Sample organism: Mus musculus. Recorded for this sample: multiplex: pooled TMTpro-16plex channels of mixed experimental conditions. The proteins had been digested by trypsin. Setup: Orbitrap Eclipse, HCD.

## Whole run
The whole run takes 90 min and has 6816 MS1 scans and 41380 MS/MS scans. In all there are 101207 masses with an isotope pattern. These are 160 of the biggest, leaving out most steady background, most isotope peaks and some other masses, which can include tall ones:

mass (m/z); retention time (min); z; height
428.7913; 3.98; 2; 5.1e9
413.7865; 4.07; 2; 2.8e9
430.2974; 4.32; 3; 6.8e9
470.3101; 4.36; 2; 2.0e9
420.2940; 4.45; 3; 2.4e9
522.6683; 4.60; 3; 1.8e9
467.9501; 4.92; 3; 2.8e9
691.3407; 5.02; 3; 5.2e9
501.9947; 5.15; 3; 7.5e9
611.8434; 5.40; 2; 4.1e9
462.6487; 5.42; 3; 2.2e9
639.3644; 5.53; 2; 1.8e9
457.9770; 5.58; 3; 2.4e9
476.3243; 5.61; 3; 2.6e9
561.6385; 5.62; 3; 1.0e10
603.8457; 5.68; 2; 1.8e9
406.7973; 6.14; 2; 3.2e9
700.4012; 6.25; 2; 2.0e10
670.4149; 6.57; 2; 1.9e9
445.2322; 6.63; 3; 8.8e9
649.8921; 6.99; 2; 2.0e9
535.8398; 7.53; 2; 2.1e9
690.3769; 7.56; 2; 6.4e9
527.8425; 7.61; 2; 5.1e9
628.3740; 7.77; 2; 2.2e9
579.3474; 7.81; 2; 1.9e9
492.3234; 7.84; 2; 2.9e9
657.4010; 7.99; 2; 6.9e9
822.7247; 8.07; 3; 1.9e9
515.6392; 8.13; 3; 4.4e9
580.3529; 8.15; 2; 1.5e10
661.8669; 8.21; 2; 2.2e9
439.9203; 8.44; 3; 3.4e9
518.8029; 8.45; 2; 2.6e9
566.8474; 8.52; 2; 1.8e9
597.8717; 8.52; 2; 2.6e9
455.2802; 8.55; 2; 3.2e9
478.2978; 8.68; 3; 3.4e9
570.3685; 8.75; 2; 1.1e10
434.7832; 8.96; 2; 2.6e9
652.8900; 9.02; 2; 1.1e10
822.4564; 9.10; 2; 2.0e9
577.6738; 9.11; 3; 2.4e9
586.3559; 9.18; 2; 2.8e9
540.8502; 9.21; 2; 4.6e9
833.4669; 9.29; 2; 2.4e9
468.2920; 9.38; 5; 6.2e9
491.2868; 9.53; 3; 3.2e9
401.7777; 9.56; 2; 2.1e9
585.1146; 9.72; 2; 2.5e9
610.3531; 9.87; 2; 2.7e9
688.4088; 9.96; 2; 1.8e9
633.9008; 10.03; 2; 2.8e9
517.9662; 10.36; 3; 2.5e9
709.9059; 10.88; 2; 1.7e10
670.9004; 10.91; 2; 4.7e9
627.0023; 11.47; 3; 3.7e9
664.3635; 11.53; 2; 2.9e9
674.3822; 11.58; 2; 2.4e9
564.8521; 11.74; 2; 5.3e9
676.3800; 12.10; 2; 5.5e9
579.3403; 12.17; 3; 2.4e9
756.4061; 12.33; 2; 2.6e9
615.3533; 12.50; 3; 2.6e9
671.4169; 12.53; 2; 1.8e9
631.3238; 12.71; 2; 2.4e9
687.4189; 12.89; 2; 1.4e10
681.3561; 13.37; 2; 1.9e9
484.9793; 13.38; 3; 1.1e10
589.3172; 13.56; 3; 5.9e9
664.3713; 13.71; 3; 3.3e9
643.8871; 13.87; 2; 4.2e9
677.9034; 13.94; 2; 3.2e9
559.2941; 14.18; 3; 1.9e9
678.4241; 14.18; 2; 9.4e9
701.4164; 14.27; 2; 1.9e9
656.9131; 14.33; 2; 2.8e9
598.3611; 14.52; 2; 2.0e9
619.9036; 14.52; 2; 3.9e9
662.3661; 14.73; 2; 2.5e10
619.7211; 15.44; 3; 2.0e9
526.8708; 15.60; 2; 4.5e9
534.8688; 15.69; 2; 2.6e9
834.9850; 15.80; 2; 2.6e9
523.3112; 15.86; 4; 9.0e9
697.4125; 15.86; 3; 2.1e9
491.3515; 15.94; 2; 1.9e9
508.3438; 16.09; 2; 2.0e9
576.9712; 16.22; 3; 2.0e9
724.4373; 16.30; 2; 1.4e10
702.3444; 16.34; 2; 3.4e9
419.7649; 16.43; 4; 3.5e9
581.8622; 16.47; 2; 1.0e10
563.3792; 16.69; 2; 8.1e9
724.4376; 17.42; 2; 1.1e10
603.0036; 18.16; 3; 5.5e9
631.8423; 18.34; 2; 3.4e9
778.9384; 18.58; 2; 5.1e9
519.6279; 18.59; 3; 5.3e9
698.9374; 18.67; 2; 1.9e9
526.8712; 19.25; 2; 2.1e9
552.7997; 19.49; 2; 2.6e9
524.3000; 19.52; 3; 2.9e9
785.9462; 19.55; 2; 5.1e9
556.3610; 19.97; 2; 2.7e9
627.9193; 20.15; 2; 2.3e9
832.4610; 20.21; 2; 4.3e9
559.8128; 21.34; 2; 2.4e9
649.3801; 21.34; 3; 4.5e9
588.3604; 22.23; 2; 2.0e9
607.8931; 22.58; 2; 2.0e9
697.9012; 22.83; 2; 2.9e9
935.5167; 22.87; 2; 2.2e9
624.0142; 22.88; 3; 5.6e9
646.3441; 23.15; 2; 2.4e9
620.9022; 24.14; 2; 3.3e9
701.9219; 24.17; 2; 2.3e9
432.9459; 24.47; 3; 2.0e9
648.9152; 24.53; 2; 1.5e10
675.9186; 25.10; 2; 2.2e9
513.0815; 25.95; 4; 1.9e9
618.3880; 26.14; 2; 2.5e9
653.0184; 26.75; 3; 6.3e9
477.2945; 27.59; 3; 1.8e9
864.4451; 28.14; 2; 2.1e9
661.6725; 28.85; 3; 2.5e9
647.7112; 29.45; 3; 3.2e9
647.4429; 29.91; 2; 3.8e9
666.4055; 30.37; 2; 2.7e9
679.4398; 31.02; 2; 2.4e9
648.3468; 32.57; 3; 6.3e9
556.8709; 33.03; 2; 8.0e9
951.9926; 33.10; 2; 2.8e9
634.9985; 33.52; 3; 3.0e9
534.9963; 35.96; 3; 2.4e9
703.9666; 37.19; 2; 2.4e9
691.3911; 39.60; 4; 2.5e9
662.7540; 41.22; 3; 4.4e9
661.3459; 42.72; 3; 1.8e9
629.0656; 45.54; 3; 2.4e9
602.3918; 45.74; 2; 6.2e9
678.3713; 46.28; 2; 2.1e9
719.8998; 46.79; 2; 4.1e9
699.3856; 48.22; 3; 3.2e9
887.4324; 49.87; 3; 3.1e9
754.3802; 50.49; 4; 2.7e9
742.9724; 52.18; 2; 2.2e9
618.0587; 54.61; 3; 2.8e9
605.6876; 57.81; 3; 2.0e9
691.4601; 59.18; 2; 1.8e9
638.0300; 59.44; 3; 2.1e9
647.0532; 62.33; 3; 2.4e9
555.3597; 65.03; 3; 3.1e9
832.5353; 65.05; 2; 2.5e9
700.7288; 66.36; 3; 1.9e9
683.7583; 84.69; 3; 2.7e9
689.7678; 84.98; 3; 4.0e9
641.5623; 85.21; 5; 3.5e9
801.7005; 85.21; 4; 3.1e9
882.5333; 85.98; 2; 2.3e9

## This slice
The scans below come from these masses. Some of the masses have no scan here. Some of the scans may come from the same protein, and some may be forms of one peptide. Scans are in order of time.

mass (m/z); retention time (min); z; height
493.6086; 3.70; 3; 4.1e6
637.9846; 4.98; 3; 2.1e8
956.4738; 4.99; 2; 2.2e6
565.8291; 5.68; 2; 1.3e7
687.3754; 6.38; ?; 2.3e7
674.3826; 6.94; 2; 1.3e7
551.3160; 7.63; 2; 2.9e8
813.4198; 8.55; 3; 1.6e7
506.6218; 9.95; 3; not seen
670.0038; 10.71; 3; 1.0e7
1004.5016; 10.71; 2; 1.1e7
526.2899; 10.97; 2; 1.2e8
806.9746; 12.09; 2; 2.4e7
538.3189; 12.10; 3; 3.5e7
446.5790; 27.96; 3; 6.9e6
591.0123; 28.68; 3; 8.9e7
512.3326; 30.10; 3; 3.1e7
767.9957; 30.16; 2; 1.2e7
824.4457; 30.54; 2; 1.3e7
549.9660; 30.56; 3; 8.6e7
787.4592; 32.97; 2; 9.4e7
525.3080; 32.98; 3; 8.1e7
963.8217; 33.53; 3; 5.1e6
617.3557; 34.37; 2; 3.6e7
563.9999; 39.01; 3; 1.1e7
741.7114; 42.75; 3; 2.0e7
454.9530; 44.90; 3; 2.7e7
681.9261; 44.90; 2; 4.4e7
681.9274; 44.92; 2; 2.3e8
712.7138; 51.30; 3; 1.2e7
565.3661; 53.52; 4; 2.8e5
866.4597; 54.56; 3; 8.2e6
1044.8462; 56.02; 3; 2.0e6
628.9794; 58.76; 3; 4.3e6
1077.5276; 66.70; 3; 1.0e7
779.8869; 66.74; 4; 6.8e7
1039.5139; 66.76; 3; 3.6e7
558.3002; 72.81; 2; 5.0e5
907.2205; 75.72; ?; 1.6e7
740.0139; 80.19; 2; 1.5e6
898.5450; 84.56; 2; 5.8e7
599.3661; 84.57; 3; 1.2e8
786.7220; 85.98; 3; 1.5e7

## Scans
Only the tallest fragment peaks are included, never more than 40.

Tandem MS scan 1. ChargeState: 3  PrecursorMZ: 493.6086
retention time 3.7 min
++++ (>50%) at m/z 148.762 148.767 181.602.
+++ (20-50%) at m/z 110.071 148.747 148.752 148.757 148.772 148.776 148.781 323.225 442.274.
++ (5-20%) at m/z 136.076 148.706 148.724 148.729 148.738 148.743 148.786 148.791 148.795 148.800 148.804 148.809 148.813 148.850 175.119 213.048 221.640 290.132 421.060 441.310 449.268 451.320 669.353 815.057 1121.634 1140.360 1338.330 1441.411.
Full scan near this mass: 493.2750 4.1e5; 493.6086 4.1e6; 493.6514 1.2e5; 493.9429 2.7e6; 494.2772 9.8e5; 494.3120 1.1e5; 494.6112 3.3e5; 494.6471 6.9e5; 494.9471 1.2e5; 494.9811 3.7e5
Proposed peptide: unidentified

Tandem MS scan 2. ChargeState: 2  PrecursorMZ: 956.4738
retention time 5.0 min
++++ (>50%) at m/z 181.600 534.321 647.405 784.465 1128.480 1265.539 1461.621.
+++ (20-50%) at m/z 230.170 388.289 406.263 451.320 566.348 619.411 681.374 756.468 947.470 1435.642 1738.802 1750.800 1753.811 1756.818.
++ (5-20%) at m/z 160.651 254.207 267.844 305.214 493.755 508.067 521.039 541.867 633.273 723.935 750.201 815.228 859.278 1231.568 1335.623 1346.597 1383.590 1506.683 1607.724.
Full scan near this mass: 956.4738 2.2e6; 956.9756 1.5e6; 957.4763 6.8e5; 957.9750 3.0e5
Proposed peptide: [TMTpro]-TAGIHGDC[Carbamidomethyl]DDDK[TMTpro] 0.99
Fragment annotation: 451.320 [y1]; 566.348 [y2]; 681.374 [y3]; 1128.480 [y7]; 1265.539 [y8]; 633.273 [y8^2]; 1435.642 [y10]; 1506.683 [y11]; 406.263 [b1]; 534.321 [b3]; 647.405 [b4]; 784.465 [b5]; 1231.568 [b9]; 1346.597 [b10]; 1461.621 [b11]; 619.411 [a4]; 756.468 [a5]; 947.470 [parent-H2O^2]; 305.214 [cleaved tag]

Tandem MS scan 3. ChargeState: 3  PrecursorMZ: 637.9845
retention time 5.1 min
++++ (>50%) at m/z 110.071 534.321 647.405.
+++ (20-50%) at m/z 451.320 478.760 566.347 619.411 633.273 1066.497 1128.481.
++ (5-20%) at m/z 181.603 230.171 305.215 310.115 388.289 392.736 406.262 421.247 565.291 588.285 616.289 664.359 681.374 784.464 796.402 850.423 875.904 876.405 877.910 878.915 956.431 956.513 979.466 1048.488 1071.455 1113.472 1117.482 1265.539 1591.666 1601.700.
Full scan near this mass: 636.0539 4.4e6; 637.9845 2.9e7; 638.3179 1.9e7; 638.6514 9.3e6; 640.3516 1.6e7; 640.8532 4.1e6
The same neutral mass as scan 2, at another charge and at about the same time. The peaks in common include scan 2's b4, b5, y1, y2, y3, y7, y8 and y8^2.
Proposed peptide: [TMTpro]-TAGIHGDC[Carbamidomethyl]DDDK[TMTpro] 0.99
Fragment annotation: 451.320 [y1]; 566.347 [y2]; 681.374 [y3]; 796.402 [y4]; 956.431 [y5]; 1071.455 [y6]; 1128.481 [y7]; 1265.539 [y8]; 633.273 [y8^2]; 406.262 [b1]; 534.321 [b3]; 647.405 [b4]; 784.464 [b5]; 392.736 [b5^2]; 421.247 [b6^2]; 956.513 [b7]; 478.760 [b7^2]; 616.289 [b9^2]; 619.411 [a4]; 310.115 [int. HGD]; 110.071 [imm H]; 305.215 [cleaved tag]

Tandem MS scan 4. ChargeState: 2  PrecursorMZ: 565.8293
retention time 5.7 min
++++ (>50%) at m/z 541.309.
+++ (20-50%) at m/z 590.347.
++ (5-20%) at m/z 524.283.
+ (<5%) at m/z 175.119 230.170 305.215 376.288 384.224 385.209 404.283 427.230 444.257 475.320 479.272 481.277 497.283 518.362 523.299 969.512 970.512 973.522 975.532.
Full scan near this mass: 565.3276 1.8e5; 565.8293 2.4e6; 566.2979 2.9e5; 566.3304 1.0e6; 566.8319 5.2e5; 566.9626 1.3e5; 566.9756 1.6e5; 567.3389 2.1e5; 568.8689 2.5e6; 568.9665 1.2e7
Proposed peptide: [TMTpro]-VADPPTAR 0.99
Fragment annotation: 175.119 [y1]; 444.257 [y4]; 541.309 [y5]; 404.283 [b1]; 475.320 [b2]; 590.347 [b3]; 427.230 [y4-NH3]; 523.299 [y5-H2O]; 524.283 [y5-NH3]; 376.288 [a1]; 305.215 [cleaved tag]

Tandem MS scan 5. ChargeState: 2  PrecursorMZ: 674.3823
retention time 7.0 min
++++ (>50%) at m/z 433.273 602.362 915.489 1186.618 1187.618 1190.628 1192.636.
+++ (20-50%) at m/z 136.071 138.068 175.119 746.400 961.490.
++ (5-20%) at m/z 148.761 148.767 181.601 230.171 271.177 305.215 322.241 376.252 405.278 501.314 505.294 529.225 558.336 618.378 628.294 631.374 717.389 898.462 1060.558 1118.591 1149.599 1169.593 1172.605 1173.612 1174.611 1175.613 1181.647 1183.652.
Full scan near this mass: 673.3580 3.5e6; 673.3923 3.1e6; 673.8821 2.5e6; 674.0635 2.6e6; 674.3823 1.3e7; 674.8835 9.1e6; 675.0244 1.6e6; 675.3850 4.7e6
Proposed peptide: [TMTpro]-QPTDTNVIR 0.99
Fragment annotation: 175.119 [y1]; 501.314 [y4]; 602.362 [y5]; 717.389 [y6]; 915.489 [y8]; 433.273 [b1]; 631.374 [b3]; 746.400 [b4]; 961.490 [b6]; 1060.558 [b7]; 271.177 [y2-NH3]; 898.462 [y8-NH3]; 405.278 [a1]; 529.225 [int. PTDTN]; 628.294 [int. PTDTNV]; 305.215 [cleaved tag]

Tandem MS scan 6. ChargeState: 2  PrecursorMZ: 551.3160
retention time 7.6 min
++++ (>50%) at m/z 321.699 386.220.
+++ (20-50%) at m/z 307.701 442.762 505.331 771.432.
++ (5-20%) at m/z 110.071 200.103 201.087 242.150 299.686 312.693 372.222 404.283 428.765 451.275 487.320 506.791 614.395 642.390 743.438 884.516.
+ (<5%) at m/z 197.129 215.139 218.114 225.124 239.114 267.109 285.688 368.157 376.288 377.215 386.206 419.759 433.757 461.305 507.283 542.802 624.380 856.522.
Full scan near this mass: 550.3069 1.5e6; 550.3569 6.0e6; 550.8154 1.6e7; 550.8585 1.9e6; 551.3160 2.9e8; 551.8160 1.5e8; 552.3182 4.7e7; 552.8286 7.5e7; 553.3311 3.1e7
Proposed peptide: [TMTpro]-VTHELQA 0.99
Fragment annotation: 218.114 [y2]; 404.283 [b1]; 505.331 [b2]; 642.390 [b3]; 771.432 [b4]; 386.220 [b4^2]; 884.516 [b5]; 442.762 [b5^2]; 506.791 [b6^2]; 200.103 [y2-H2O]; 201.087 [y2-NH3]; 487.320 [b2-H2O]; 624.380 [b3-H2O]; 377.215 [b4-H2O^2]; 433.757 [b5-H2O^2]; 376.288 [a1]; 614.395 [a3]; 743.438 [a4]; 856.522 [a5]; 542.802 [parent-NH3^2]; 239.114 [int. TH]; 242.150 [int. LQ]; 267.109 [int. HE]; 368.157 [int. THE]; 110.071 [imm H]

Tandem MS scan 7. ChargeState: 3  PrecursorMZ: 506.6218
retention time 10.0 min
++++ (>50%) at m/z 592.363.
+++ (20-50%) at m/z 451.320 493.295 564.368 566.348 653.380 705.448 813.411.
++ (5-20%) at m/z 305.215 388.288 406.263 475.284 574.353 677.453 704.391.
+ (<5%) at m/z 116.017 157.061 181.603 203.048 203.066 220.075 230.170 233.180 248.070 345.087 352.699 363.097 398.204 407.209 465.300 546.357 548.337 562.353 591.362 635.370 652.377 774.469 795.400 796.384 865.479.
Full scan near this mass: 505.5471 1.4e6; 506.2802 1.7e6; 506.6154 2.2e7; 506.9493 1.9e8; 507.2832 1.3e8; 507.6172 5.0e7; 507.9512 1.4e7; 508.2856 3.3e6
Proposed peptide: [TMTpro]-TSVIC[Carbamidomethyl]SDK[TMTpro] 0.99
Fragment annotation: 451.320 [y1]; 566.348 [y2]; 653.380 [y3]; 813.411 [y4]; 407.209 [y4^2]; 406.263 [b1]; 493.295 [b2]; 592.363 [b3]; 705.448 [b4]; 865.479 [b5]; 548.337 [y2-H2O]; 635.370 [y3-H2O]; 795.400 [y4-H2O]; 796.384 [y4-NH3]; 398.204 [y4-H2O^2]; 475.284 [b2-H2O]; 574.353 [b3-H2O]; 465.300 [a2]; 564.368 [a3]; 677.453 [a4]; 203.066 [int. SD]; 220.075 [int. C[Carbamidomethyl]S-CO]; 248.070 [int. C[Carbamidomethyl]S]; 345.087 [int. C[Carbamidomethyl]SD-H2O]; 363.097 [int. C[Carbamidomethyl]SD]; 305.215 [cleaved tag]

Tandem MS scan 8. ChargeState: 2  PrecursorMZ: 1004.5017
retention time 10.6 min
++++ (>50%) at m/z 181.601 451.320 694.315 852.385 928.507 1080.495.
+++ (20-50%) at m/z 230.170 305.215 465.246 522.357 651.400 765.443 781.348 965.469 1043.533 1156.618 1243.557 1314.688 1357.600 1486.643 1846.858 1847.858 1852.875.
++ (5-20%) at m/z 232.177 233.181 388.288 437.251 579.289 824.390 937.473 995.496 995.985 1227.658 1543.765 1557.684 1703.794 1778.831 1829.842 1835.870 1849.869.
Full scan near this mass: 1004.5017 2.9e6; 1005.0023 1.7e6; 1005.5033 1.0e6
Proposed peptide: [TMTpro]-C[Carbamidomethyl]NDSALDYNEAK[TMTpro] 0.99
Fragment annotation: 451.320 [y1]; 522.357 [y2]; 651.400 [y3]; 765.443 [y4]; 928.507 [y5]; 1043.533 [y6]; 1156.618 [y7]; 1227.658 [y8]; 1314.688 [y9]; 1543.765 [y11]; 465.246 [b1]; 579.289 [b2]; 694.315 [b3]; 781.348 [b4]; 852.385 [b5]; 965.469 [b6]; 1080.495 [b7]; 1243.557 [b8]; 1357.600 [b9]; 1486.643 [b10]; 1557.684 [b11]; 437.251 [a1]; 824.390 [a5]; 937.473 [a6]; 995.496 [parent-H2O^2]; 995.985 [parent-NH3^2]; 305.215 [cleaved tag]

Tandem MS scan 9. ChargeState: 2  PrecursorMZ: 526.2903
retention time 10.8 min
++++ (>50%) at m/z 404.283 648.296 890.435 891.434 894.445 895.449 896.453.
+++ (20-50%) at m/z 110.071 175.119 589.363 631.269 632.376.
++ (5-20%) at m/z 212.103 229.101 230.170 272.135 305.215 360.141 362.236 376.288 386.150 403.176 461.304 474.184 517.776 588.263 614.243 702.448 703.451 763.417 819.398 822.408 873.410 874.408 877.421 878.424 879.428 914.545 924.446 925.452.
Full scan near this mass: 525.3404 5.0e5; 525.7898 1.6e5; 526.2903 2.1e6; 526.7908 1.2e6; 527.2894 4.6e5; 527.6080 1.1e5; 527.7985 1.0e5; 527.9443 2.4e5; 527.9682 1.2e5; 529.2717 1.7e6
Proposed peptide: not identified

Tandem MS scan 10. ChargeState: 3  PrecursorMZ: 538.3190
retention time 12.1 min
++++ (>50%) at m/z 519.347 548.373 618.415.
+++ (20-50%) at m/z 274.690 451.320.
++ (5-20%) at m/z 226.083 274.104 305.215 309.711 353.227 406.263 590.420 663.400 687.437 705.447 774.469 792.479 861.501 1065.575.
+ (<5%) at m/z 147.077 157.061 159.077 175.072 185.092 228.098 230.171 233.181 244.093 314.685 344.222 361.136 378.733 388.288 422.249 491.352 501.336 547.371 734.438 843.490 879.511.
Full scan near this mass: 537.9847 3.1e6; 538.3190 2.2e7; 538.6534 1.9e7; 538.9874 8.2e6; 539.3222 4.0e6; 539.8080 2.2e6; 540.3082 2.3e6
Proposed peptide: [TMTpro]-TLVSSSADPK[TMTpro] 0.99
Fragment annotation: 451.320 [y1]; 548.373 [y2]; 274.690 [y2^2]; 663.400 [y3]; 734.438 [y4]; 406.263 [b1]; 519.347 [b2]; 618.415 [b3]; 705.447 [b4]; 792.479 [b5]; 879.511 [b6]; 1065.575 [b8]; 501.336 [b2-H2O]; 687.437 [b4-H2O]; 774.469 [b5-H2O]; 861.501 [b6-H2O]; 491.352 [a2]; 590.420 [a3]; 147.077 [int. SS-CO]; 157.061 [int. SS-H2O]; 159.077 [int. SA]; 175.072 [int. SS]; 274.104 [int. SAD]; 361.136 [int. SSAD]; 305.215 [cleaved tag]

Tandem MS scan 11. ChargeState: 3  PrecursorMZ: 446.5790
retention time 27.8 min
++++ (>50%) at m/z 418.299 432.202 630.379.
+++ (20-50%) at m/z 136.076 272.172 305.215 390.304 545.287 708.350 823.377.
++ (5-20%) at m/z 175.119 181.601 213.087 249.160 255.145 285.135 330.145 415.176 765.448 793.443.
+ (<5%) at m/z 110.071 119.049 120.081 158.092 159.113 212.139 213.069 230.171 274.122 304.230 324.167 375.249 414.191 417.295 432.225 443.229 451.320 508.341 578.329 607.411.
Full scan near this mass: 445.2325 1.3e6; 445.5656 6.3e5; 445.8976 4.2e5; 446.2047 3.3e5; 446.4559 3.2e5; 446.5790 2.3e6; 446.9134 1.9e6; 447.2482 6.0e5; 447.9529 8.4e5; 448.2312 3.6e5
Proposed peptide: [TMTpro]-LPDYIC[Carbamidomethyl]PR 0.99
Fragment annotation: 175.119 [y1]; 272.172 [y2]; 432.202 [y3]; 545.287 [y4]; 708.350 [y5]; 823.377 [y6]; 418.299 [b1]; 630.379 [b3]; 793.443 [b4]; 158.092 [y1-NH3]; 255.145 [y2-NH3]; 414.191 [y3-H2O]; 415.176 [y3-NH3]; 390.304 [a1]; 765.448 [a4]; 213.087 [int. PD]; 274.122 [int. IC[Carbamidomethyl]]; 136.076 [imm Y]; 305.215 [cleaved tag]

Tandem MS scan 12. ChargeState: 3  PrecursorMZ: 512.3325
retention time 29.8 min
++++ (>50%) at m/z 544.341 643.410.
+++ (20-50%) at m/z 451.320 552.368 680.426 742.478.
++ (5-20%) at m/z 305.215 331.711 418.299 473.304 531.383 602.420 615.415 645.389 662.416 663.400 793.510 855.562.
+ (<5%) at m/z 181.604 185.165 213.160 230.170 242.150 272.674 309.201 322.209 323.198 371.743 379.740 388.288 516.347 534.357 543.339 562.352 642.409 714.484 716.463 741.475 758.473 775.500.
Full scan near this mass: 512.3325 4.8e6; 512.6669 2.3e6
Proposed peptide: [TMTpro]-PAAVVLQTK[TMTpro] 0.99
Fragment annotation: 451.320 [y1]; 552.368 [y2]; 680.426 [y3]; 793.510 [y4]; 473.304 [b2]; 544.341 [b3]; 643.410 [b4]; 742.478 [b5]; 855.562 [b6]; 534.357 [y2-H2O]; 662.416 [y3-H2O]; 663.400 [y3-NH3]; 331.711 [y3-H2O^2]; 775.500 [y4-H2O]; 516.347 [a3]; 615.415 [a4]; 714.484 [a5]; 185.165 [int. VL-CO]; 213.160 [int. VL]; 242.150 [int. LQ]; 305.215 [cleaved tag]

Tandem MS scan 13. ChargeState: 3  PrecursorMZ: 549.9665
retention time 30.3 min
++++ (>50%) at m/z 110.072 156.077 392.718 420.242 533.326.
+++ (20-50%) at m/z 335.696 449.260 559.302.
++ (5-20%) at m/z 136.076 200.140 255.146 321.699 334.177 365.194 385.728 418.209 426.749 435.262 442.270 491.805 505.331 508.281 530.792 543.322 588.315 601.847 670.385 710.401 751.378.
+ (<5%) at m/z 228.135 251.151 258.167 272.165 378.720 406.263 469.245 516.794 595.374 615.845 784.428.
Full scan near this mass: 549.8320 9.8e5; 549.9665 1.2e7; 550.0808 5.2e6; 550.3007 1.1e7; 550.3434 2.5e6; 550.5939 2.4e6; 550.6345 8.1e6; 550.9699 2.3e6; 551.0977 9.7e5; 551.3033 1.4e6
Proposed peptide: [TMTpro]-DIHNIYGLYVH 0.99
Fragment annotation: 156.077 [y1]; 255.146 [y2]; 418.209 [y3]; 588.315 [y5]; 751.378 [y6]; 420.242 [b1]; 533.326 [b2]; 670.385 [b3]; 335.696 [b3^2]; 784.428 [b4]; 392.718 [b4^2]; 449.260 [b5^2]; 530.792 [b6^2]; 559.302 [b7^2]; 615.845 [b8^2]; 505.331 [a2]; 200.140 [int. NI-CO]; 228.135 [int. NI]; 251.151 [int. IH]; 334.177 [int. IYG]; 365.194 [int. IHN]; 110.072 [imm H]; 136.076 [imm Y]

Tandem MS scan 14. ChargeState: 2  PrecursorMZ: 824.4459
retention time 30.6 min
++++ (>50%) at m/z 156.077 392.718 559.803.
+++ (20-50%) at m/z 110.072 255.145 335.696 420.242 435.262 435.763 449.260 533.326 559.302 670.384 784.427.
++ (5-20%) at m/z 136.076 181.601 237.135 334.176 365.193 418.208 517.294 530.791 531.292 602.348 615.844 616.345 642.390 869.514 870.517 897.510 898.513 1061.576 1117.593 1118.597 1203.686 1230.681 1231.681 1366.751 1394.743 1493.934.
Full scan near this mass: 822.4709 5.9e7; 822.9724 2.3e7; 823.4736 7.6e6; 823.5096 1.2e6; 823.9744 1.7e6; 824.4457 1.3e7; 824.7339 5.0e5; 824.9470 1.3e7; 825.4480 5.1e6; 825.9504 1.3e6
Same neutral mass as scan 13, at another charge and at about the same time. Shared peaks include scan 13's b4, b5^2, b6^2, b7^2, b8^2, y1, y2 and y3.
Proposed peptide: [TMTpro]-DIHNIYGLYVH 0.99
Fragment annotation: 156.077 [y1]; 255.145 [y2]; 418.208 [y3]; 531.292 [y4]; 420.242 [b1]; 533.326 [b2]; 670.384 [b3]; 784.427 [b4]; 897.510 [b5]; 449.260 [b5^2]; 530.791 [b6^2]; 1117.593 [b7]; 559.302 [b7^2]; 1230.681 [b8]; 615.844 [b8^2]; 237.135 [y2-H2O]; 642.390 [a3]; 869.514 [a5]; 334.176 [int. IYG]; 365.193 [int. IHN]; 110.072 [imm H]; 136.076 [imm Y]; 870.517 [a5 iso1]; 898.513 [b5 iso1]

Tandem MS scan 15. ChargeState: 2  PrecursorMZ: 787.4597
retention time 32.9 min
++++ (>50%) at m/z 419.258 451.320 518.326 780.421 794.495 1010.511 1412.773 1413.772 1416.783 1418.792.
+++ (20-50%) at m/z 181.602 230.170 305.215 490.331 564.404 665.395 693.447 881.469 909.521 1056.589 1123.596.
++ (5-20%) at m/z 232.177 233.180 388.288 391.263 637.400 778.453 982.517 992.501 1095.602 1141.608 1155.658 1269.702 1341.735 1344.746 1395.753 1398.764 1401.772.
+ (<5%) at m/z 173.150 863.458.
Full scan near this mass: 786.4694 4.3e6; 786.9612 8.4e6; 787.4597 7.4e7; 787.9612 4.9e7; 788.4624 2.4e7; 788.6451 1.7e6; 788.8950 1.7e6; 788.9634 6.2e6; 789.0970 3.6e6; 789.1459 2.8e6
Proposed peptide: [TMTpro]-NVFDTELK[TMTpro] 0.99
Fragment annotation: 451.320 [y1]; 564.404 [y2]; 693.447 [y3]; 794.495 [y4]; 909.521 [y5]; 1056.589 [y6]; 1155.658 [y7]; 419.258 [b1]; 518.326 [b2]; 665.395 [b3]; 780.421 [b4]; 881.469 [b5]; 1010.511 [b6]; 1123.596 [b7]; 863.458 [b5-H2O]; 992.501 [b6-H2O]; 391.263 [a1]; 490.331 [a2]; 637.400 [a3]; 982.517 [a6]; 1095.602 [a7]; 778.453 [parent-H2O^2]; 305.215 [cleaved tag]

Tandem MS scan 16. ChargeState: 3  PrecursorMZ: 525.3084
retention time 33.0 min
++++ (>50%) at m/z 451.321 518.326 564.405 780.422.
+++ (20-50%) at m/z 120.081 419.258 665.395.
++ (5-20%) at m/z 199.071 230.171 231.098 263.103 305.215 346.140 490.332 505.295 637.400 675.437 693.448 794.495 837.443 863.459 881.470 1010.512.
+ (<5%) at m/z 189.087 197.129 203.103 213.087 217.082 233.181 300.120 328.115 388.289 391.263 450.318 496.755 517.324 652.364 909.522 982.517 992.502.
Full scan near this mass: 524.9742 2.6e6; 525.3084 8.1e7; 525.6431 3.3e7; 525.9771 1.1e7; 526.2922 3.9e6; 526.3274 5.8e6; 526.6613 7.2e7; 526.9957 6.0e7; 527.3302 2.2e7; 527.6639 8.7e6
The same neutral mass as scan 15, in a different charge state and at about the same time. Shared peaks include scan 15's b4, b5, b6, y1, y2, y3, y4 and y5.
Proposed peptide: [TMTpro]-NVFDTELK[TMTpro] 0.99
Fragment annotation: 451.321 [y1]; 564.405 [y2]; 693.448 [y3]; 794.495 [y4]; 909.522 [y5]; 419.258 [b1]; 518.326 [b2]; 665.395 [b3]; 780.422 [b4]; 881.470 [b5]; 1010.512 [b6]; 675.437 [y3-H2O]; 863.459 [b5-H2O]; 992.502 [b6-H2O]; 391.263 [a1]; 490.332 [a2]; 637.400 [a3]; 982.517 [a6]; 189.087 [int. DT-CO]; 199.071 [int. DT-H2O]; 203.103 [int. TE-CO]; 213.087 [int. TE-H2O]; 217.082 [int. DT]; 231.098 [int. TE]; 263.103 [int. FD]; 120.081 [imm F]; 305.215 [cleaved tag]

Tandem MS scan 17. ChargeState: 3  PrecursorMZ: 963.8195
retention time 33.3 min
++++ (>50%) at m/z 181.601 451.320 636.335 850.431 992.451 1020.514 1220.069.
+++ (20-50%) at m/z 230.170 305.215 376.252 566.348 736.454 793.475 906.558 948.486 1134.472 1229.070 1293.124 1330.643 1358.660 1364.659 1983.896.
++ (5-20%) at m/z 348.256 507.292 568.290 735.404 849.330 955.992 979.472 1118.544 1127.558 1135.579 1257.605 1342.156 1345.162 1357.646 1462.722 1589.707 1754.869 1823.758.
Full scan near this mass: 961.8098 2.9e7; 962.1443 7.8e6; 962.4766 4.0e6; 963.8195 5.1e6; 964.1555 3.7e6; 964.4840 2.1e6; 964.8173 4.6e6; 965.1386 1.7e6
Proposed peptide: [TMTpro]-AMEVDERPTEQYS[Formyl]DIGGLDK[TMTpro] 0.80
Fragment annotation: 451.320 [y1]; 566.348 [y2]; 736.454 [y4]; 793.475 [y5]; 906.558 [y6]; 1754.869 [y13]; 955.992 [y14^2]; 1020.514 [y15^2]; 1127.558 [y17^2]; 1257.605 [y19^2]; 376.252 [b1]; 507.292 [b2]; 636.335 [b3]; 735.404 [b4]; 850.431 [b5]; 979.472 [b6]; 1135.579 [b7]; 568.290 [b7^2]; 1462.722 [b10]; 1983.896 [b14]; 992.451 [b14^2]; 1220.069 [b19^2]; 1118.544 [b7-NH3]; 348.256 [a1]; 305.215 [cleaved tag]

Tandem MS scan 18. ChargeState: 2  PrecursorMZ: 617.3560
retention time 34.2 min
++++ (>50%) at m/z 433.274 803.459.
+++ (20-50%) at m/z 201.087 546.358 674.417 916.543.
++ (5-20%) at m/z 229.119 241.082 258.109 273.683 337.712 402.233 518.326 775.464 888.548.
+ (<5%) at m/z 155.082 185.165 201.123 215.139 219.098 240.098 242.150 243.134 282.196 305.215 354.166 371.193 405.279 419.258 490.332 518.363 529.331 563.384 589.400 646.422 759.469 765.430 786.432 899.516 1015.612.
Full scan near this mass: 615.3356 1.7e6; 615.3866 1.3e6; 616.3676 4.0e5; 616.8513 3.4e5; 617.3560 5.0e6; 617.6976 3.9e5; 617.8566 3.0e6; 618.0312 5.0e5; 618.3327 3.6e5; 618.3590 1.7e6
Proposed peptide: [TMTpro]-QIQELVEA 0.99
Fragment annotation: 219.098 [y2]; 433.274 [b1]; 546.358 [b2]; 674.417 [b3]; 803.459 [b4]; 916.543 [b5]; 1015.612 [b6]; 201.087 [y2-H2O]; 529.331 [b2-NH3]; 786.432 [b4-NH3]; 899.516 [b5-NH3]; 405.279 [a1]; 518.363 [a2]; 646.422 [a3]; 775.464 [a4]; 888.548 [a5]; 201.123 [int. VE-CO]; 215.139 [int. EL-CO]; 229.119 [int. VE]; 240.098 [int. QE-H2O]; 242.150 [int. IQ]; 243.134 [int. EL]; 258.109 [int. QE]; 371.193 [int. IQE]; 305.215 [cleaved tag]

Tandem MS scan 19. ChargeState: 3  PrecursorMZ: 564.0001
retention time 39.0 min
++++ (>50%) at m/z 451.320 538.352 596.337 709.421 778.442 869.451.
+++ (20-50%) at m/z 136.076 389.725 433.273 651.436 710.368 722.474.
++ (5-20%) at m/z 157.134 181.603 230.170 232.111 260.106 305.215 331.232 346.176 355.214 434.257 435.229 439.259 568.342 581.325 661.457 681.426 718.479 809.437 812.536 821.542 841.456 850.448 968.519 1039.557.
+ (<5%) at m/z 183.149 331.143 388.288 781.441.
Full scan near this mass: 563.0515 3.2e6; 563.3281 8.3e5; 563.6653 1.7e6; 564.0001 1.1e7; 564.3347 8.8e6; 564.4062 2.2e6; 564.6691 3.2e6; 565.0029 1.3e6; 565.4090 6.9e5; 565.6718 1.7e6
Proposed peptide: [TMTpro]-QYLC[Carbamidomethyl]VALSK[TMTpro] 0.99
Fragment annotation: 451.320 [y1]; 538.352 [y2]; 651.436 [y3]; 722.474 [y4]; 821.542 [y5]; 433.273 [b1]; 596.337 [b2]; 709.421 [b3]; 869.451 [b4]; 968.519 [b5]; 1039.557 [b6]; 568.342 [a2]; 681.426 [a3]; 841.456 [a4]; 232.111 [int. C[Carbamidomethyl]V-CO]; 260.106 [int. C[Carbamidomethyl]V]; 331.143 [int. C[Carbamidomethyl]VA]; 136.076 [imm Y]; 305.215 [cleaved tag]

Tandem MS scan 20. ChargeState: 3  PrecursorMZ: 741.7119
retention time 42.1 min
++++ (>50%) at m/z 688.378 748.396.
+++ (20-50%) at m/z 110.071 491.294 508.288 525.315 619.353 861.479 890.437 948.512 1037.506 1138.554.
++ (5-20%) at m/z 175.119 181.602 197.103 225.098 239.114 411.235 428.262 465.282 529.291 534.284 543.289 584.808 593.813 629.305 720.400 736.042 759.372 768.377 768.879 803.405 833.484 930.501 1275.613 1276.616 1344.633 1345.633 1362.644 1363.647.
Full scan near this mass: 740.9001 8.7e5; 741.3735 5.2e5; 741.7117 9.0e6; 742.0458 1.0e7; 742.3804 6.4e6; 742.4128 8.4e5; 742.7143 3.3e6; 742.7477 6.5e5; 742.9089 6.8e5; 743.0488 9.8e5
Proposed peptide: [TMTpro]-WQEISHTFSDYPPGVR 0.99
Fragment annotation: 175.119 [y1]; 428.262 [y4]; 525.315 [y5]; 688.378 [y6]; 803.405 [y7]; 890.437 [y8]; 1037.506 [y9]; 1138.554 [y10]; 1275.613 [y11]; 1362.644 [y12]; 491.294 [b1]; 619.353 [b2]; 748.396 [b3]; 861.479 [b4]; 948.512 [b5]; 543.289 [b6^2]; 593.813 [b7^2]; 768.377 [b10^2]; 411.235 [y4-NH3]; 508.288 [y5-NH3]; 629.305 [y11-H2O^2]; 1344.633 [y12-H2O]; 930.501 [b5-H2O]; 534.284 [b6-H2O^2]; 584.808 [b7-H2O^2]; 759.372 [b10-H2O^2]; 720.400 [a3]; 833.484 [a4]; 736.042 [parent-NH3^3]; 197.103 [int. SH-CO]; 225.098 [int. SH]; 239.114 [int. HT]; 110.071 [imm H]; 1276.616 [y11 iso1]; 1345.633 [y12-H2O iso1]; 1363.647 [y12 iso1]

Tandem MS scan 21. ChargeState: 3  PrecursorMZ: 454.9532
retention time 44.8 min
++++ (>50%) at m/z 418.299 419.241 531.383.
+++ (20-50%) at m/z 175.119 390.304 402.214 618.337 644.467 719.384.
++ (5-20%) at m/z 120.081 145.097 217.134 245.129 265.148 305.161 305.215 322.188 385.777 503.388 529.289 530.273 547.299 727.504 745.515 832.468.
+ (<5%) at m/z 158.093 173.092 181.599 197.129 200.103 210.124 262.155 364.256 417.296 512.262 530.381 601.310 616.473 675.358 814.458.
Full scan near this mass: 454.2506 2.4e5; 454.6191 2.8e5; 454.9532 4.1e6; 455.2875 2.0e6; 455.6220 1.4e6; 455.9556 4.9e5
Proposed peptide: [TMTpro]-IILTAQPFR 0.99
Fragment annotation: 175.119 [y1]; 322.188 [y2]; 419.241 [y3]; 210.124 [y3^2]; 547.299 [y4]; 618.337 [y5]; 719.384 [y6]; 832.468 [y7]; 418.299 [b1]; 531.383 [b2]; 644.467 [b3]; 745.515 [b4]; 158.093 [y1-NH3]; 305.161 [y2-NH3]; 402.214 [y3-NH3]; 529.289 [y4-H2O]; 530.273 [y4-NH3]; 601.310 [y5-NH3]; 814.458 [y7-H2O]; 727.504 [b4-H2O]; 390.304 [a1]; 503.388 [a2]; 616.473 [a3]; 145.097 [int. TA-CO]; 173.092 [int. TA]; 200.103 [int. AQ]; 217.134 [int. PF-CO]; 245.129 [int. PF]; 120.081 [imm F]; 305.215 [cleaved tag]

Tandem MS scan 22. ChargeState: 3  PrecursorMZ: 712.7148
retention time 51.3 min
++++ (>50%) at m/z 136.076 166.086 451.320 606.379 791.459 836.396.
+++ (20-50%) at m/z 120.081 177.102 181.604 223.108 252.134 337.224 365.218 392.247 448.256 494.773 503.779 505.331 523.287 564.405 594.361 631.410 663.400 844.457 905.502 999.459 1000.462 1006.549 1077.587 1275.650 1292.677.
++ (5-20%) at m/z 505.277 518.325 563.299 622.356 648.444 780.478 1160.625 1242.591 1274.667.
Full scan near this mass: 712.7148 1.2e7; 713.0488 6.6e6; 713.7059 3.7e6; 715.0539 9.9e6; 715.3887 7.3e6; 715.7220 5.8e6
Proposed peptide: [TMTpro]-SLTGQNTATNPPGLTGVGF 0.99
Fragment annotation: 166.086 [y1]; 223.108 [y2]; 844.457 [y9]; 392.247 [b1]; 505.331 [b2]; 606.379 [b3]; 663.400 [b4]; 791.459 [b5]; 905.502 [b6]; 1006.549 [b7]; 1077.587 [b8]; 1292.677 [b10]; 1160.625 [b9-H2O]; 1274.667 [b10-H2O]; 1275.650 [b10-NH3]; 252.134 [int. PPG]; 365.218 [int. PPGL]; 523.287 [int. PPGLTG]; 120.081 [imm F]

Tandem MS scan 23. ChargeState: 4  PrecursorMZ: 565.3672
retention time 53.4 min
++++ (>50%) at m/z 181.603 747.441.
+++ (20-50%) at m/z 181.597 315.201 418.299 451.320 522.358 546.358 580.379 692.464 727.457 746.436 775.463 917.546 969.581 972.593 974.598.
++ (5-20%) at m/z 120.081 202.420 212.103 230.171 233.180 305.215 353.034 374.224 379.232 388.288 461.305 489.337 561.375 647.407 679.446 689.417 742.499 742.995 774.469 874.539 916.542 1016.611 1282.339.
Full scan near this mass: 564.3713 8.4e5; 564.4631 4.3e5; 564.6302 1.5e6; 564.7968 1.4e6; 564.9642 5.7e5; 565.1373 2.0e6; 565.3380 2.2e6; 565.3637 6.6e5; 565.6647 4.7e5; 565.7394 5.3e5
Proposed peptide: [TMTpro]-LQTQVFK[TMTpro]LGLAK[TMTpro] 0.99
Fragment annotation: 451.320 [y1]; 522.358 [y2]; 692.464 [y4]; 742.499 [y8^2]; 418.299 [b1]; 546.358 [b2]; 647.407 [b3]; 775.463 [b4]; 874.539 [b5]; 727.457 [b7^2]; 679.446 [int. VFK[TMTpro]]; 120.081 [imm F]; 305.215 [cleaved tag]; 742.995 [y8^2 iso1]

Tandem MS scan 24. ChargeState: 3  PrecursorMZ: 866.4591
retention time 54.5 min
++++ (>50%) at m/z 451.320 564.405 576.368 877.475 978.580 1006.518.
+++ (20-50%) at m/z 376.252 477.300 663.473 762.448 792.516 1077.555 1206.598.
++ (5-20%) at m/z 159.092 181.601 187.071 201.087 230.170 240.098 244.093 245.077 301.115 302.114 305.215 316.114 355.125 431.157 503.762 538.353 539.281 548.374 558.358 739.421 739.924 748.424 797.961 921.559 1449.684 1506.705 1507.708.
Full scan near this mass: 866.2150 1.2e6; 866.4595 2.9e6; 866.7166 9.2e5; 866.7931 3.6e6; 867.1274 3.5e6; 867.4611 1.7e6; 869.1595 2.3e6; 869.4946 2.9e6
Proposed peptide: [TMTpro]-ATVWDEAEQDGIGEEVLK[TMTpro] 0.99
Fragment annotation: 451.320 [y1]; 564.405 [y2]; 663.473 [y3]; 792.516 [y4]; 921.559 [y5]; 978.580 [y6]; 376.252 [b1]; 477.300 [b2]; 576.368 [b3]; 762.448 [b4]; 877.475 [b5]; 1006.518 [b6]; 1077.555 [b7]; 1206.598 [b8]; 1449.684 [b10]; 1506.705 [b11]; 558.358 [b3-H2O]; 548.374 [a3]; 187.071 [int. GE]; 201.087 [int. EA]; 244.093 [int. QD]; 245.077 [int. DE]; 301.115 [int. QDG]; 302.114 [int. WD]; 316.114 [int. DEA]; 431.157 [int. WDE]; 159.092 [imm W]; 305.215 [cleaved tag]; 1507.708 [b11 iso1]

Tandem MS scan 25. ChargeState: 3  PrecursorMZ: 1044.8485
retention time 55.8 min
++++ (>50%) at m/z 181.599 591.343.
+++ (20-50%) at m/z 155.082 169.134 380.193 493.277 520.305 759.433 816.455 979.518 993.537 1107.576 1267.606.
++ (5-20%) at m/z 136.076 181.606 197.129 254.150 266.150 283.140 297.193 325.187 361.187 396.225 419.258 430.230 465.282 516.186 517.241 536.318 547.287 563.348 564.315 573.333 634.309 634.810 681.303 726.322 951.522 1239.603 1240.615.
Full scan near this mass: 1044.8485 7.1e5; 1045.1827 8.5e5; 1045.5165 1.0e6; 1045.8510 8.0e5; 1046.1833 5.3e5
Proposed peptide: [TMTpro]-NTAPAGYQC[Carbamidomethyl]PSC[Carbamidomethyl]NGPIFPPANLAGPVAS 0.90
Fragment annotation: 430.230 [y5]; 993.537 [y11]; 419.258 [b1]; 520.305 [b2]; 591.343 [b3]; 759.433 [b5]; 816.455 [b6]; 979.518 [b7]; 1107.576 [b8]; 1267.606 [b9]; 573.333 [b3-H2O]; 563.348 [a3]; 951.522 [a7]; 155.082 [int. GP]; 169.134 [int. PV-CO]; 197.129 [int. PV]; 254.150 [int. GPV]; 266.150 [int. PPA]; 283.140 [int. PAN]; 325.187 [int. AGPV]; 380.193 [int. PPAN]; 396.225 [int. PANL]; 493.277 [int. PPANL]; 516.186 [int. PSC[Carbamidomethyl]NG]; 517.241 [int. PAGYQ]; 564.315 [int. PPANLA]; 136.076 [imm Y]

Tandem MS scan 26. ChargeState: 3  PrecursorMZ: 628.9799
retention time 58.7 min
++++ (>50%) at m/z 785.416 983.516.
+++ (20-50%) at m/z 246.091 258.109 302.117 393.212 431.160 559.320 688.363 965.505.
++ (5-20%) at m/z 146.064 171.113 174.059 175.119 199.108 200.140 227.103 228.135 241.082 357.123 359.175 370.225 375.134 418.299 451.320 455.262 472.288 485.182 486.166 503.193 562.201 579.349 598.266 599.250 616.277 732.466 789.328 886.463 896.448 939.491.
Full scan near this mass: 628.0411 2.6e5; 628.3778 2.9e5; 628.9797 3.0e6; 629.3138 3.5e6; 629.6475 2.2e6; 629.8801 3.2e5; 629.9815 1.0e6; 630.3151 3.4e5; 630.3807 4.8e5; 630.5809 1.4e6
Proposed peptide: [Acetyl]-MQEMNLLPTPESPVTR 0.99
Fragment annotation: 175.119 [y1]; 472.288 [y4]; 559.320 [y5]; 688.363 [y6]; 785.416 [y7]; 393.212 [y7^2]; 886.463 [y8]; 983.516 [y9]; 174.059 [b1]; 302.117 [b2]; 431.160 [b3]; 562.201 [b4]; 789.328 [b6]; 455.262 [y4-NH3]; 228.135 [y4-NH3^2]; 965.505 [y9-H2O]; 146.064 [a1]; 171.113 [int. PT-CO]; 199.108 [int. PT]; 227.103 [int. PE]; 246.091 [int. MN]; 258.109 [int. QE]; 357.123 [int. EMN-H2O]; 359.175 [int. MNL]; 375.134 [int. EMN]; 503.193 [int. QEMN]

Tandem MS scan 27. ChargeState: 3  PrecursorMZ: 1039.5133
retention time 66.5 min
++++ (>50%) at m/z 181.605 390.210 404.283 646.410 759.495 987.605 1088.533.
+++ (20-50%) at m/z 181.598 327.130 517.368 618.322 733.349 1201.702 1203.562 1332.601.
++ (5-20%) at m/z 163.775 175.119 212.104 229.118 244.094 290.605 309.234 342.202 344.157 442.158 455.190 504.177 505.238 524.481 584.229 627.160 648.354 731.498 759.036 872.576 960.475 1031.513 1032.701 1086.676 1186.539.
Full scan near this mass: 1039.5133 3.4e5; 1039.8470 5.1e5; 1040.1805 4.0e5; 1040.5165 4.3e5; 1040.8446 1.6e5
Proposed peptide: [TMTpro]-VIELLDVDPNDQEEDGANIDLDSQR 0.99
Fragment annotation: 175.119 [y1]; 390.210 [y3]; 505.238 [y4]; 618.322 [y5]; 733.349 [y6]; 960.475 [y8]; 1031.513 [y9]; 1088.533 [y10]; 1203.562 [y11]; 1332.601 [y12]; 404.283 [b1]; 517.368 [b2]; 646.410 [b3]; 759.495 [b4]; 872.576 [b5]; 987.605 [b6]; 1086.676 [b7]; 1201.702 [b8]; 1186.539 [y11-NH3]; 731.498 [a4]; 212.104 [int. PN]; 229.118 [int. LD]; 244.094 [int. DQ]; 327.130 [int. DPN]; 342.202 [int. LLD]; 442.158 [int. DPND]; 455.190 [int. PNDQ]; 584.229 [int. PNDQE]

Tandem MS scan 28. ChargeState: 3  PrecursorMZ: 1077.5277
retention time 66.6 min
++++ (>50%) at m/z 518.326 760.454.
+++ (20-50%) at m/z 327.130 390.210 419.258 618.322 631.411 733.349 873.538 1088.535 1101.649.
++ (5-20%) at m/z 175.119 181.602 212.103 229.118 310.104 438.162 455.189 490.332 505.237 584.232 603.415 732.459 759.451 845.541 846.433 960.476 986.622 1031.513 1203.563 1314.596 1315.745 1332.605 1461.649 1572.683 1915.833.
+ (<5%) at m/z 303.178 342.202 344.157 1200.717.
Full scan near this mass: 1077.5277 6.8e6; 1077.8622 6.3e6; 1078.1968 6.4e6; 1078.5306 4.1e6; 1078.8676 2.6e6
Relative to scan 27, this peptide measures about 114.04 Da heavier. The peaks in common include scan 27's y4, y5, y6, y8, y9, y10, y11 and y12. Moved by the same mass: that scan's b1 to 518.326 (b2 here), b2 to 631.411 (b3 here), b3 to 760.454 (b4 here), b4 to 873.538 (b5 here), b5 to 986.622 (b6 here).
Proposed peptide: [TMTpro]-NVIELLDVDPNDQEEDGANIDLDSQR 0.99
Fragment annotation: 175.119 [y1]; 303.178 [y2]; 390.210 [y3]; 505.237 [y4]; 618.322 [y5]; 733.349 [y6]; 846.433 [y7]; 960.476 [y8]; 1031.513 [y9]; 1088.535 [y10]; 1203.563 [y11]; 1332.605 [y12]; 1461.649 [y13]; 1915.833 [y17]; 419.258 [b1]; 518.326 [b2]; 631.411 [b3]; 760.454 [b4]; 873.538 [b5]; 986.622 [b6]; 1101.649 [b7]; 1200.717 [b8]; 1315.745 [b9]; 1314.596 [y12-H2O]; 1572.683 [y14-NH3]; 490.332 [a2]; 603.415 [a3]; 732.459 [a4]; 845.541 [a5]; 212.103 [int. PN]; 229.118 [int. LD]; 327.130 [int. DPN]; 342.202 [int. VIE]; 455.189 [int. PNDQ]; 584.232 [int. PNDQE]

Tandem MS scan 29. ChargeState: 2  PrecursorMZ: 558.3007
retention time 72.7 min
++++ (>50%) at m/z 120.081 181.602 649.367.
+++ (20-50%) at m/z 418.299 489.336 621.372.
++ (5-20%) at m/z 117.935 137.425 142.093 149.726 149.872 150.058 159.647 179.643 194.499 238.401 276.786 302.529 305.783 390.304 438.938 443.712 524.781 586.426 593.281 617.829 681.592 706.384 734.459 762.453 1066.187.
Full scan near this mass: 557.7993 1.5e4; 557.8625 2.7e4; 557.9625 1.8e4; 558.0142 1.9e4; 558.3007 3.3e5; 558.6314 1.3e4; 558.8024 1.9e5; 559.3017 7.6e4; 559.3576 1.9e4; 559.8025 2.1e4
Proposed peptide: [TMTpro]-IAC[Carbamidomethyl]IFGM 0.95
Fragment annotation: 150.058 [y1]; 418.299 [b1]; 489.336 [b2]; 649.367 [b3]; 762.453 [b4]; 390.304 [a1]; 621.372 [a3]; 734.459 [a4]; 120.081 [imm F]

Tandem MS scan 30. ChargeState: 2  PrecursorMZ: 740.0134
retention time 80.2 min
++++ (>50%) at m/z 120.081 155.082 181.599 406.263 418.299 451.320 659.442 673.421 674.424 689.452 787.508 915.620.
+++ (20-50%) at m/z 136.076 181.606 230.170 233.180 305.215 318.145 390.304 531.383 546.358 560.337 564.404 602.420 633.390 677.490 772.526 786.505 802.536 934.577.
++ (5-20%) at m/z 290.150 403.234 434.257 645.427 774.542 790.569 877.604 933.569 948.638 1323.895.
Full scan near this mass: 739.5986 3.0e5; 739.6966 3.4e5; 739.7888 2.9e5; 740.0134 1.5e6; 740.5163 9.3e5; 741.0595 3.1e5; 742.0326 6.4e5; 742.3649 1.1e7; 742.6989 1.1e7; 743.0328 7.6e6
Proposed peptide: [TMTpro]-LLASILLK[TMTpro] 0.45 or [TMTpro]-LLASLLIK[TMTpro] 0.45
Leucine and isoleucine cannot be told apart here.
Fragment annotation (best match): 451.320 [y1]; 564.404 [y2]; 677.490 [y3]; 790.569 [y4]; 877.604 [y5]; 948.638 [y6]; 418.299 [b1]; 531.383 [b2]; 602.420 [b3]; 689.452 [b4]; 802.536 [b5]; 915.620 [b6]; 390.304 [a1]; 774.542 [a5]; 305.215 [cleaved tag]

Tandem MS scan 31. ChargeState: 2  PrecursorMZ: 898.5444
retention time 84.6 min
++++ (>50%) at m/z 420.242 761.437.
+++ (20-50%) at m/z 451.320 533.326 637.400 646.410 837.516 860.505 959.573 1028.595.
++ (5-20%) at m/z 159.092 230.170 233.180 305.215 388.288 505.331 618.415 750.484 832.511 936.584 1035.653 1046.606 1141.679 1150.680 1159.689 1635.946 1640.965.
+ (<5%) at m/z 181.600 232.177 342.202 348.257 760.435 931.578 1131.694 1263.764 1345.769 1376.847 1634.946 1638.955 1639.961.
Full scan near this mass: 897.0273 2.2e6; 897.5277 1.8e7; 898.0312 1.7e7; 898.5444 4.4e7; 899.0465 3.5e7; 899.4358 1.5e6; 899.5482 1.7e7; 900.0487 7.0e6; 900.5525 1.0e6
Proposed peptide: [TMTpro]-DLIDVVSLWK[TMTpro] 0.99
Fragment annotation: 451.320 [y1]; 637.400 [y2]; 750.484 [y3]; 837.516 [y4]; 936.584 [y5]; 1035.653 [y6]; 1150.680 [y7]; 1263.764 [y8]; 1376.847 [y9]; 420.242 [b1]; 533.326 [b2]; 646.410 [b3]; 761.437 [b4]; 860.505 [b5]; 959.573 [b6]; 1046.606 [b7]; 1159.689 [b8]; 1345.769 [b9]; 1028.595 [b7-H2O]; 1141.679 [b8-H2O]; 505.331 [a2]; 618.415 [a3]; 832.511 [a5]; 931.578 [a6]; 1131.694 [a8]; 342.202 [int. LID]; 159.092 [imm W]; 305.215 [cleaved tag]

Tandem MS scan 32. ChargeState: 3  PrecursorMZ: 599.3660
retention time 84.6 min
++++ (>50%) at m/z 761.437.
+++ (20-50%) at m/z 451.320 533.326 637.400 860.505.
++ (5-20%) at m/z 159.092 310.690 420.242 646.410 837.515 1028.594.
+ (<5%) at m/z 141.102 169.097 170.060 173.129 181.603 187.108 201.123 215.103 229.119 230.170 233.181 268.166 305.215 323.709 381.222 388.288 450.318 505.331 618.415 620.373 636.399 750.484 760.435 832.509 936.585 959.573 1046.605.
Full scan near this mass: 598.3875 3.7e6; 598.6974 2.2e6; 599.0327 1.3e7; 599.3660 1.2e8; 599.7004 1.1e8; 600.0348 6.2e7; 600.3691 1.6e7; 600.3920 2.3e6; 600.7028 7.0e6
Same neutral mass as scan 31, at another charge and at about the same time. Recurring here: that scan's b5, b6, b7, y1, y2, y3, y4 and y5.
Proposed peptide: [TMTpro]-DLIDVVSLWK[TMTpro] 0.99
Fragment annotation: 451.320 [y1]; 637.400 [y2]; 750.484 [y3]; 837.515 [y4]; 936.585 [y5]; 420.242 [b1]; 533.326 [b2]; 646.410 [b3]; 761.437 [b4]; 860.505 [b5]; 959.573 [b6]; 1046.605 [b7]; 620.373 [y2-NH3]; 310.690 [y2-NH3^2]; 1028.594 [b7-H2O]; 505.331 [a2]; 618.415 [a3]; 832.509 [a5]; 169.097 [int. VS-H2O]; 173.129 [int. SL-CO]; 187.108 [int. VS]; 201.123 [int. SL]; 215.103 [int. DV]; 229.119 [int. ID]; 159.092 [imm W]; 305.215 [cleaved tag]

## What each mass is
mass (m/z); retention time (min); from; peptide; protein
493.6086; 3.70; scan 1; not assigned; -
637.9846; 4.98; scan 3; [TMTpro]-TAGIHGDC[Carbamidomethyl]DDDK[TMTpro]; Zfpl1
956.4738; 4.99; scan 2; [TMTpro]-TAGIHGDC[Carbamidomethyl]DDDK[TMTpro]; Zfpl1
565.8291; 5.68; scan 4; [TMTpro]-VADPPTAR; Ganab
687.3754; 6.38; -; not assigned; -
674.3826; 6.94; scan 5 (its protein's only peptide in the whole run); [TMTpro]-QPTDTNVIR; Ttc9 (rests on one peptide)
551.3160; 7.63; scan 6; [TMTpro]-VTHELQA; Psmc3
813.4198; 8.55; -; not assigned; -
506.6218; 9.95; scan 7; [TMTpro]-TSVIC[Carbamidomethyl]SDK[TMTpro]; Atp2a2 (or a close relative)
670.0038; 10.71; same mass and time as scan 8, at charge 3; [TMTpro]-C[Carbamidomethyl]NDSALDYNEAK[TMTpro]; Atp2a2 (or a close relative)
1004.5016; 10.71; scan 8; [TMTpro]-C[Carbamidomethyl]NDSALDYNEAK[TMTpro]; Atp2a2 (or a close relative)
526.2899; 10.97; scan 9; not assigned; -
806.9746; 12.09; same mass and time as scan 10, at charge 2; [TMTpro]-TLVSSSADPK[TMTpro]; Ganab
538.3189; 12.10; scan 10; [TMTpro]-TLVSSSADPK[TMTpro]; Ganab
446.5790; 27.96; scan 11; [TMTpro]-LPDYIC[Carbamidomethyl]PR; Rnf126
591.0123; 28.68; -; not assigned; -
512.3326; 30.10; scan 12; [TMTpro]-PAAVVLQTK[TMTpro]; Ganab
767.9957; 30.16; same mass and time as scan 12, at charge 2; [TMTpro]-PAAVVLQTK[TMTpro]; Ganab
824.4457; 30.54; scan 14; [TMTpro]-DIHNIYGLYVH; Ganab
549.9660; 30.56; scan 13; [TMTpro]-DIHNIYGLYVH; Ganab
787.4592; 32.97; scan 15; [TMTpro]-NVFDTELK[TMTpro]; Atp2a2
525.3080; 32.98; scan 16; [TMTpro]-NVFDTELK[TMTpro]; Atp2a2
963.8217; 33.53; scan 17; [TMTpro]-AMEVDERPTEQYS[Formyl]DIGGLDK[TMTpro] (uncertain); Psmc3, if the peptide is right
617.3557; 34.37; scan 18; [TMTpro]-QIQELVEA; Psmc3
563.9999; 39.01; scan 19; [TMTpro]-QYLC[Carbamidomethyl]VALSK[TMTpro]; Arfgef2 (or a close relative)
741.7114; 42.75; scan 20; [TMTpro]-WQEISHTFSDYPPGVR; Fbxo6
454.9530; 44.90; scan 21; [TMTpro]-IILTAQPFR; Ganab
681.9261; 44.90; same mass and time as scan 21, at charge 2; [TMTpro]-IILTAQPFR; Ganab
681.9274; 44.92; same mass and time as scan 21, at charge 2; [TMTpro]-IILTAQPFR; Ganab
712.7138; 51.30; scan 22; [TMTpro]-SLTGQNTATNPPGLTGVGF; Rnf126
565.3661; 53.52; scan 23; [TMTpro]-LQTQVFK[TMTpro]LGLAK[TMTpro]; Rps9
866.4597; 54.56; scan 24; [TMTpro]-ATVWDEAEQDGIGEEVLK[TMTpro]; Psmc3
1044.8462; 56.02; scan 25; [TMTpro]-NTAPAGYQC[Carbamidomethyl]PSC[Carbamidomethyl]NGPIFPPANLAGPVAS; Zfpl1
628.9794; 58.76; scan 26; [Acetyl]-MQEMNLLPTPESPVTR; Psmc3
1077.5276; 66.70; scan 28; [TMTpro]-NVIELLDVDPNDQEEDGANIDLDSQR; Psmc3
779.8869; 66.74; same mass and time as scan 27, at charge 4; [TMTpro]-VIELLDVDPNDQEEDGANIDLDSQR; Psmc3
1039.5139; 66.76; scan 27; [TMTpro]-VIELLDVDPNDQEEDGANIDLDSQR; Psmc3
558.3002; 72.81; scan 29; [TMTpro]-IAC[Carbamidomethyl]IFGM; Arfgef2
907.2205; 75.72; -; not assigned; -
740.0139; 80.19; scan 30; [TMTpro]-LLASILLK[TMTpro] (I or L uncertain); Arfgef2
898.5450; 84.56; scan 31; [TMTpro]-DLIDVVSLWK[TMTpro]; Fbxo6
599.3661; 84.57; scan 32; [TMTpro]-DLIDVVSLWK[TMTpro]; Fbxo6
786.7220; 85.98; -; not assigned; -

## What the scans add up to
- Scans 2, 3 and 25: 2 peptides of Zinc finger protein-like 1 (Zfpl1, Q9DB43). These scans cover residues 89-116 and 223-234 of its 310 residues.
- Scans 4, 10, 12, 13, 14 and 21: 5 peptides of Neutral alpha-glucosidase AB (Ganab, Q8BHN3). These scans cover residues 120-127, 149-157, 570-580, 871-880 and 900-908 of its 944 residues.
- Scans 6, 18, 24, 26, 27 and 28: 6 peptides of 26S proteasome regulatory subunit 6A (Psmc3, O88685). These scans cover residues 1-16, 21-38, 65-71, 95-120 and 197-204 of its 442 residues. Scan 17 may belong here too.
- Scans 7, 8, 15 and 16: 3 peptides of Sarcoplasmic/endoplasmic reticulum calcium ATPase 2 (Atp2a2, O55143). These scans cover residues 345-352, 420-431 and 453-460 of its 1044 residues. 2 of the peptides could also come from a close relative.
- Scans 11 and 22: 2 peptides of E3 ubiquitin-protein ligase RNF126 (Rnf126, Q91YL2). These scans cover residues 24-31 and 274-292 of its 313 residues.
- Scans 19, 29 and 30: 3 peptides of Brefeldin A-inhibited guanine nucleotide-exchange protein 2 (Arfgef2, A2A5R2). These scans cover residues 441-449, 938-944 and 1552-1559 of its 1792 residues. 1 of the peptides could also come from a close relative.
- Scans 20, 31 and 32: 2 peptides of F-box only protein 6 (Fbxo6, Q9QZN4). These scans cover residues 37-46 and 204-219 of its 295 residues.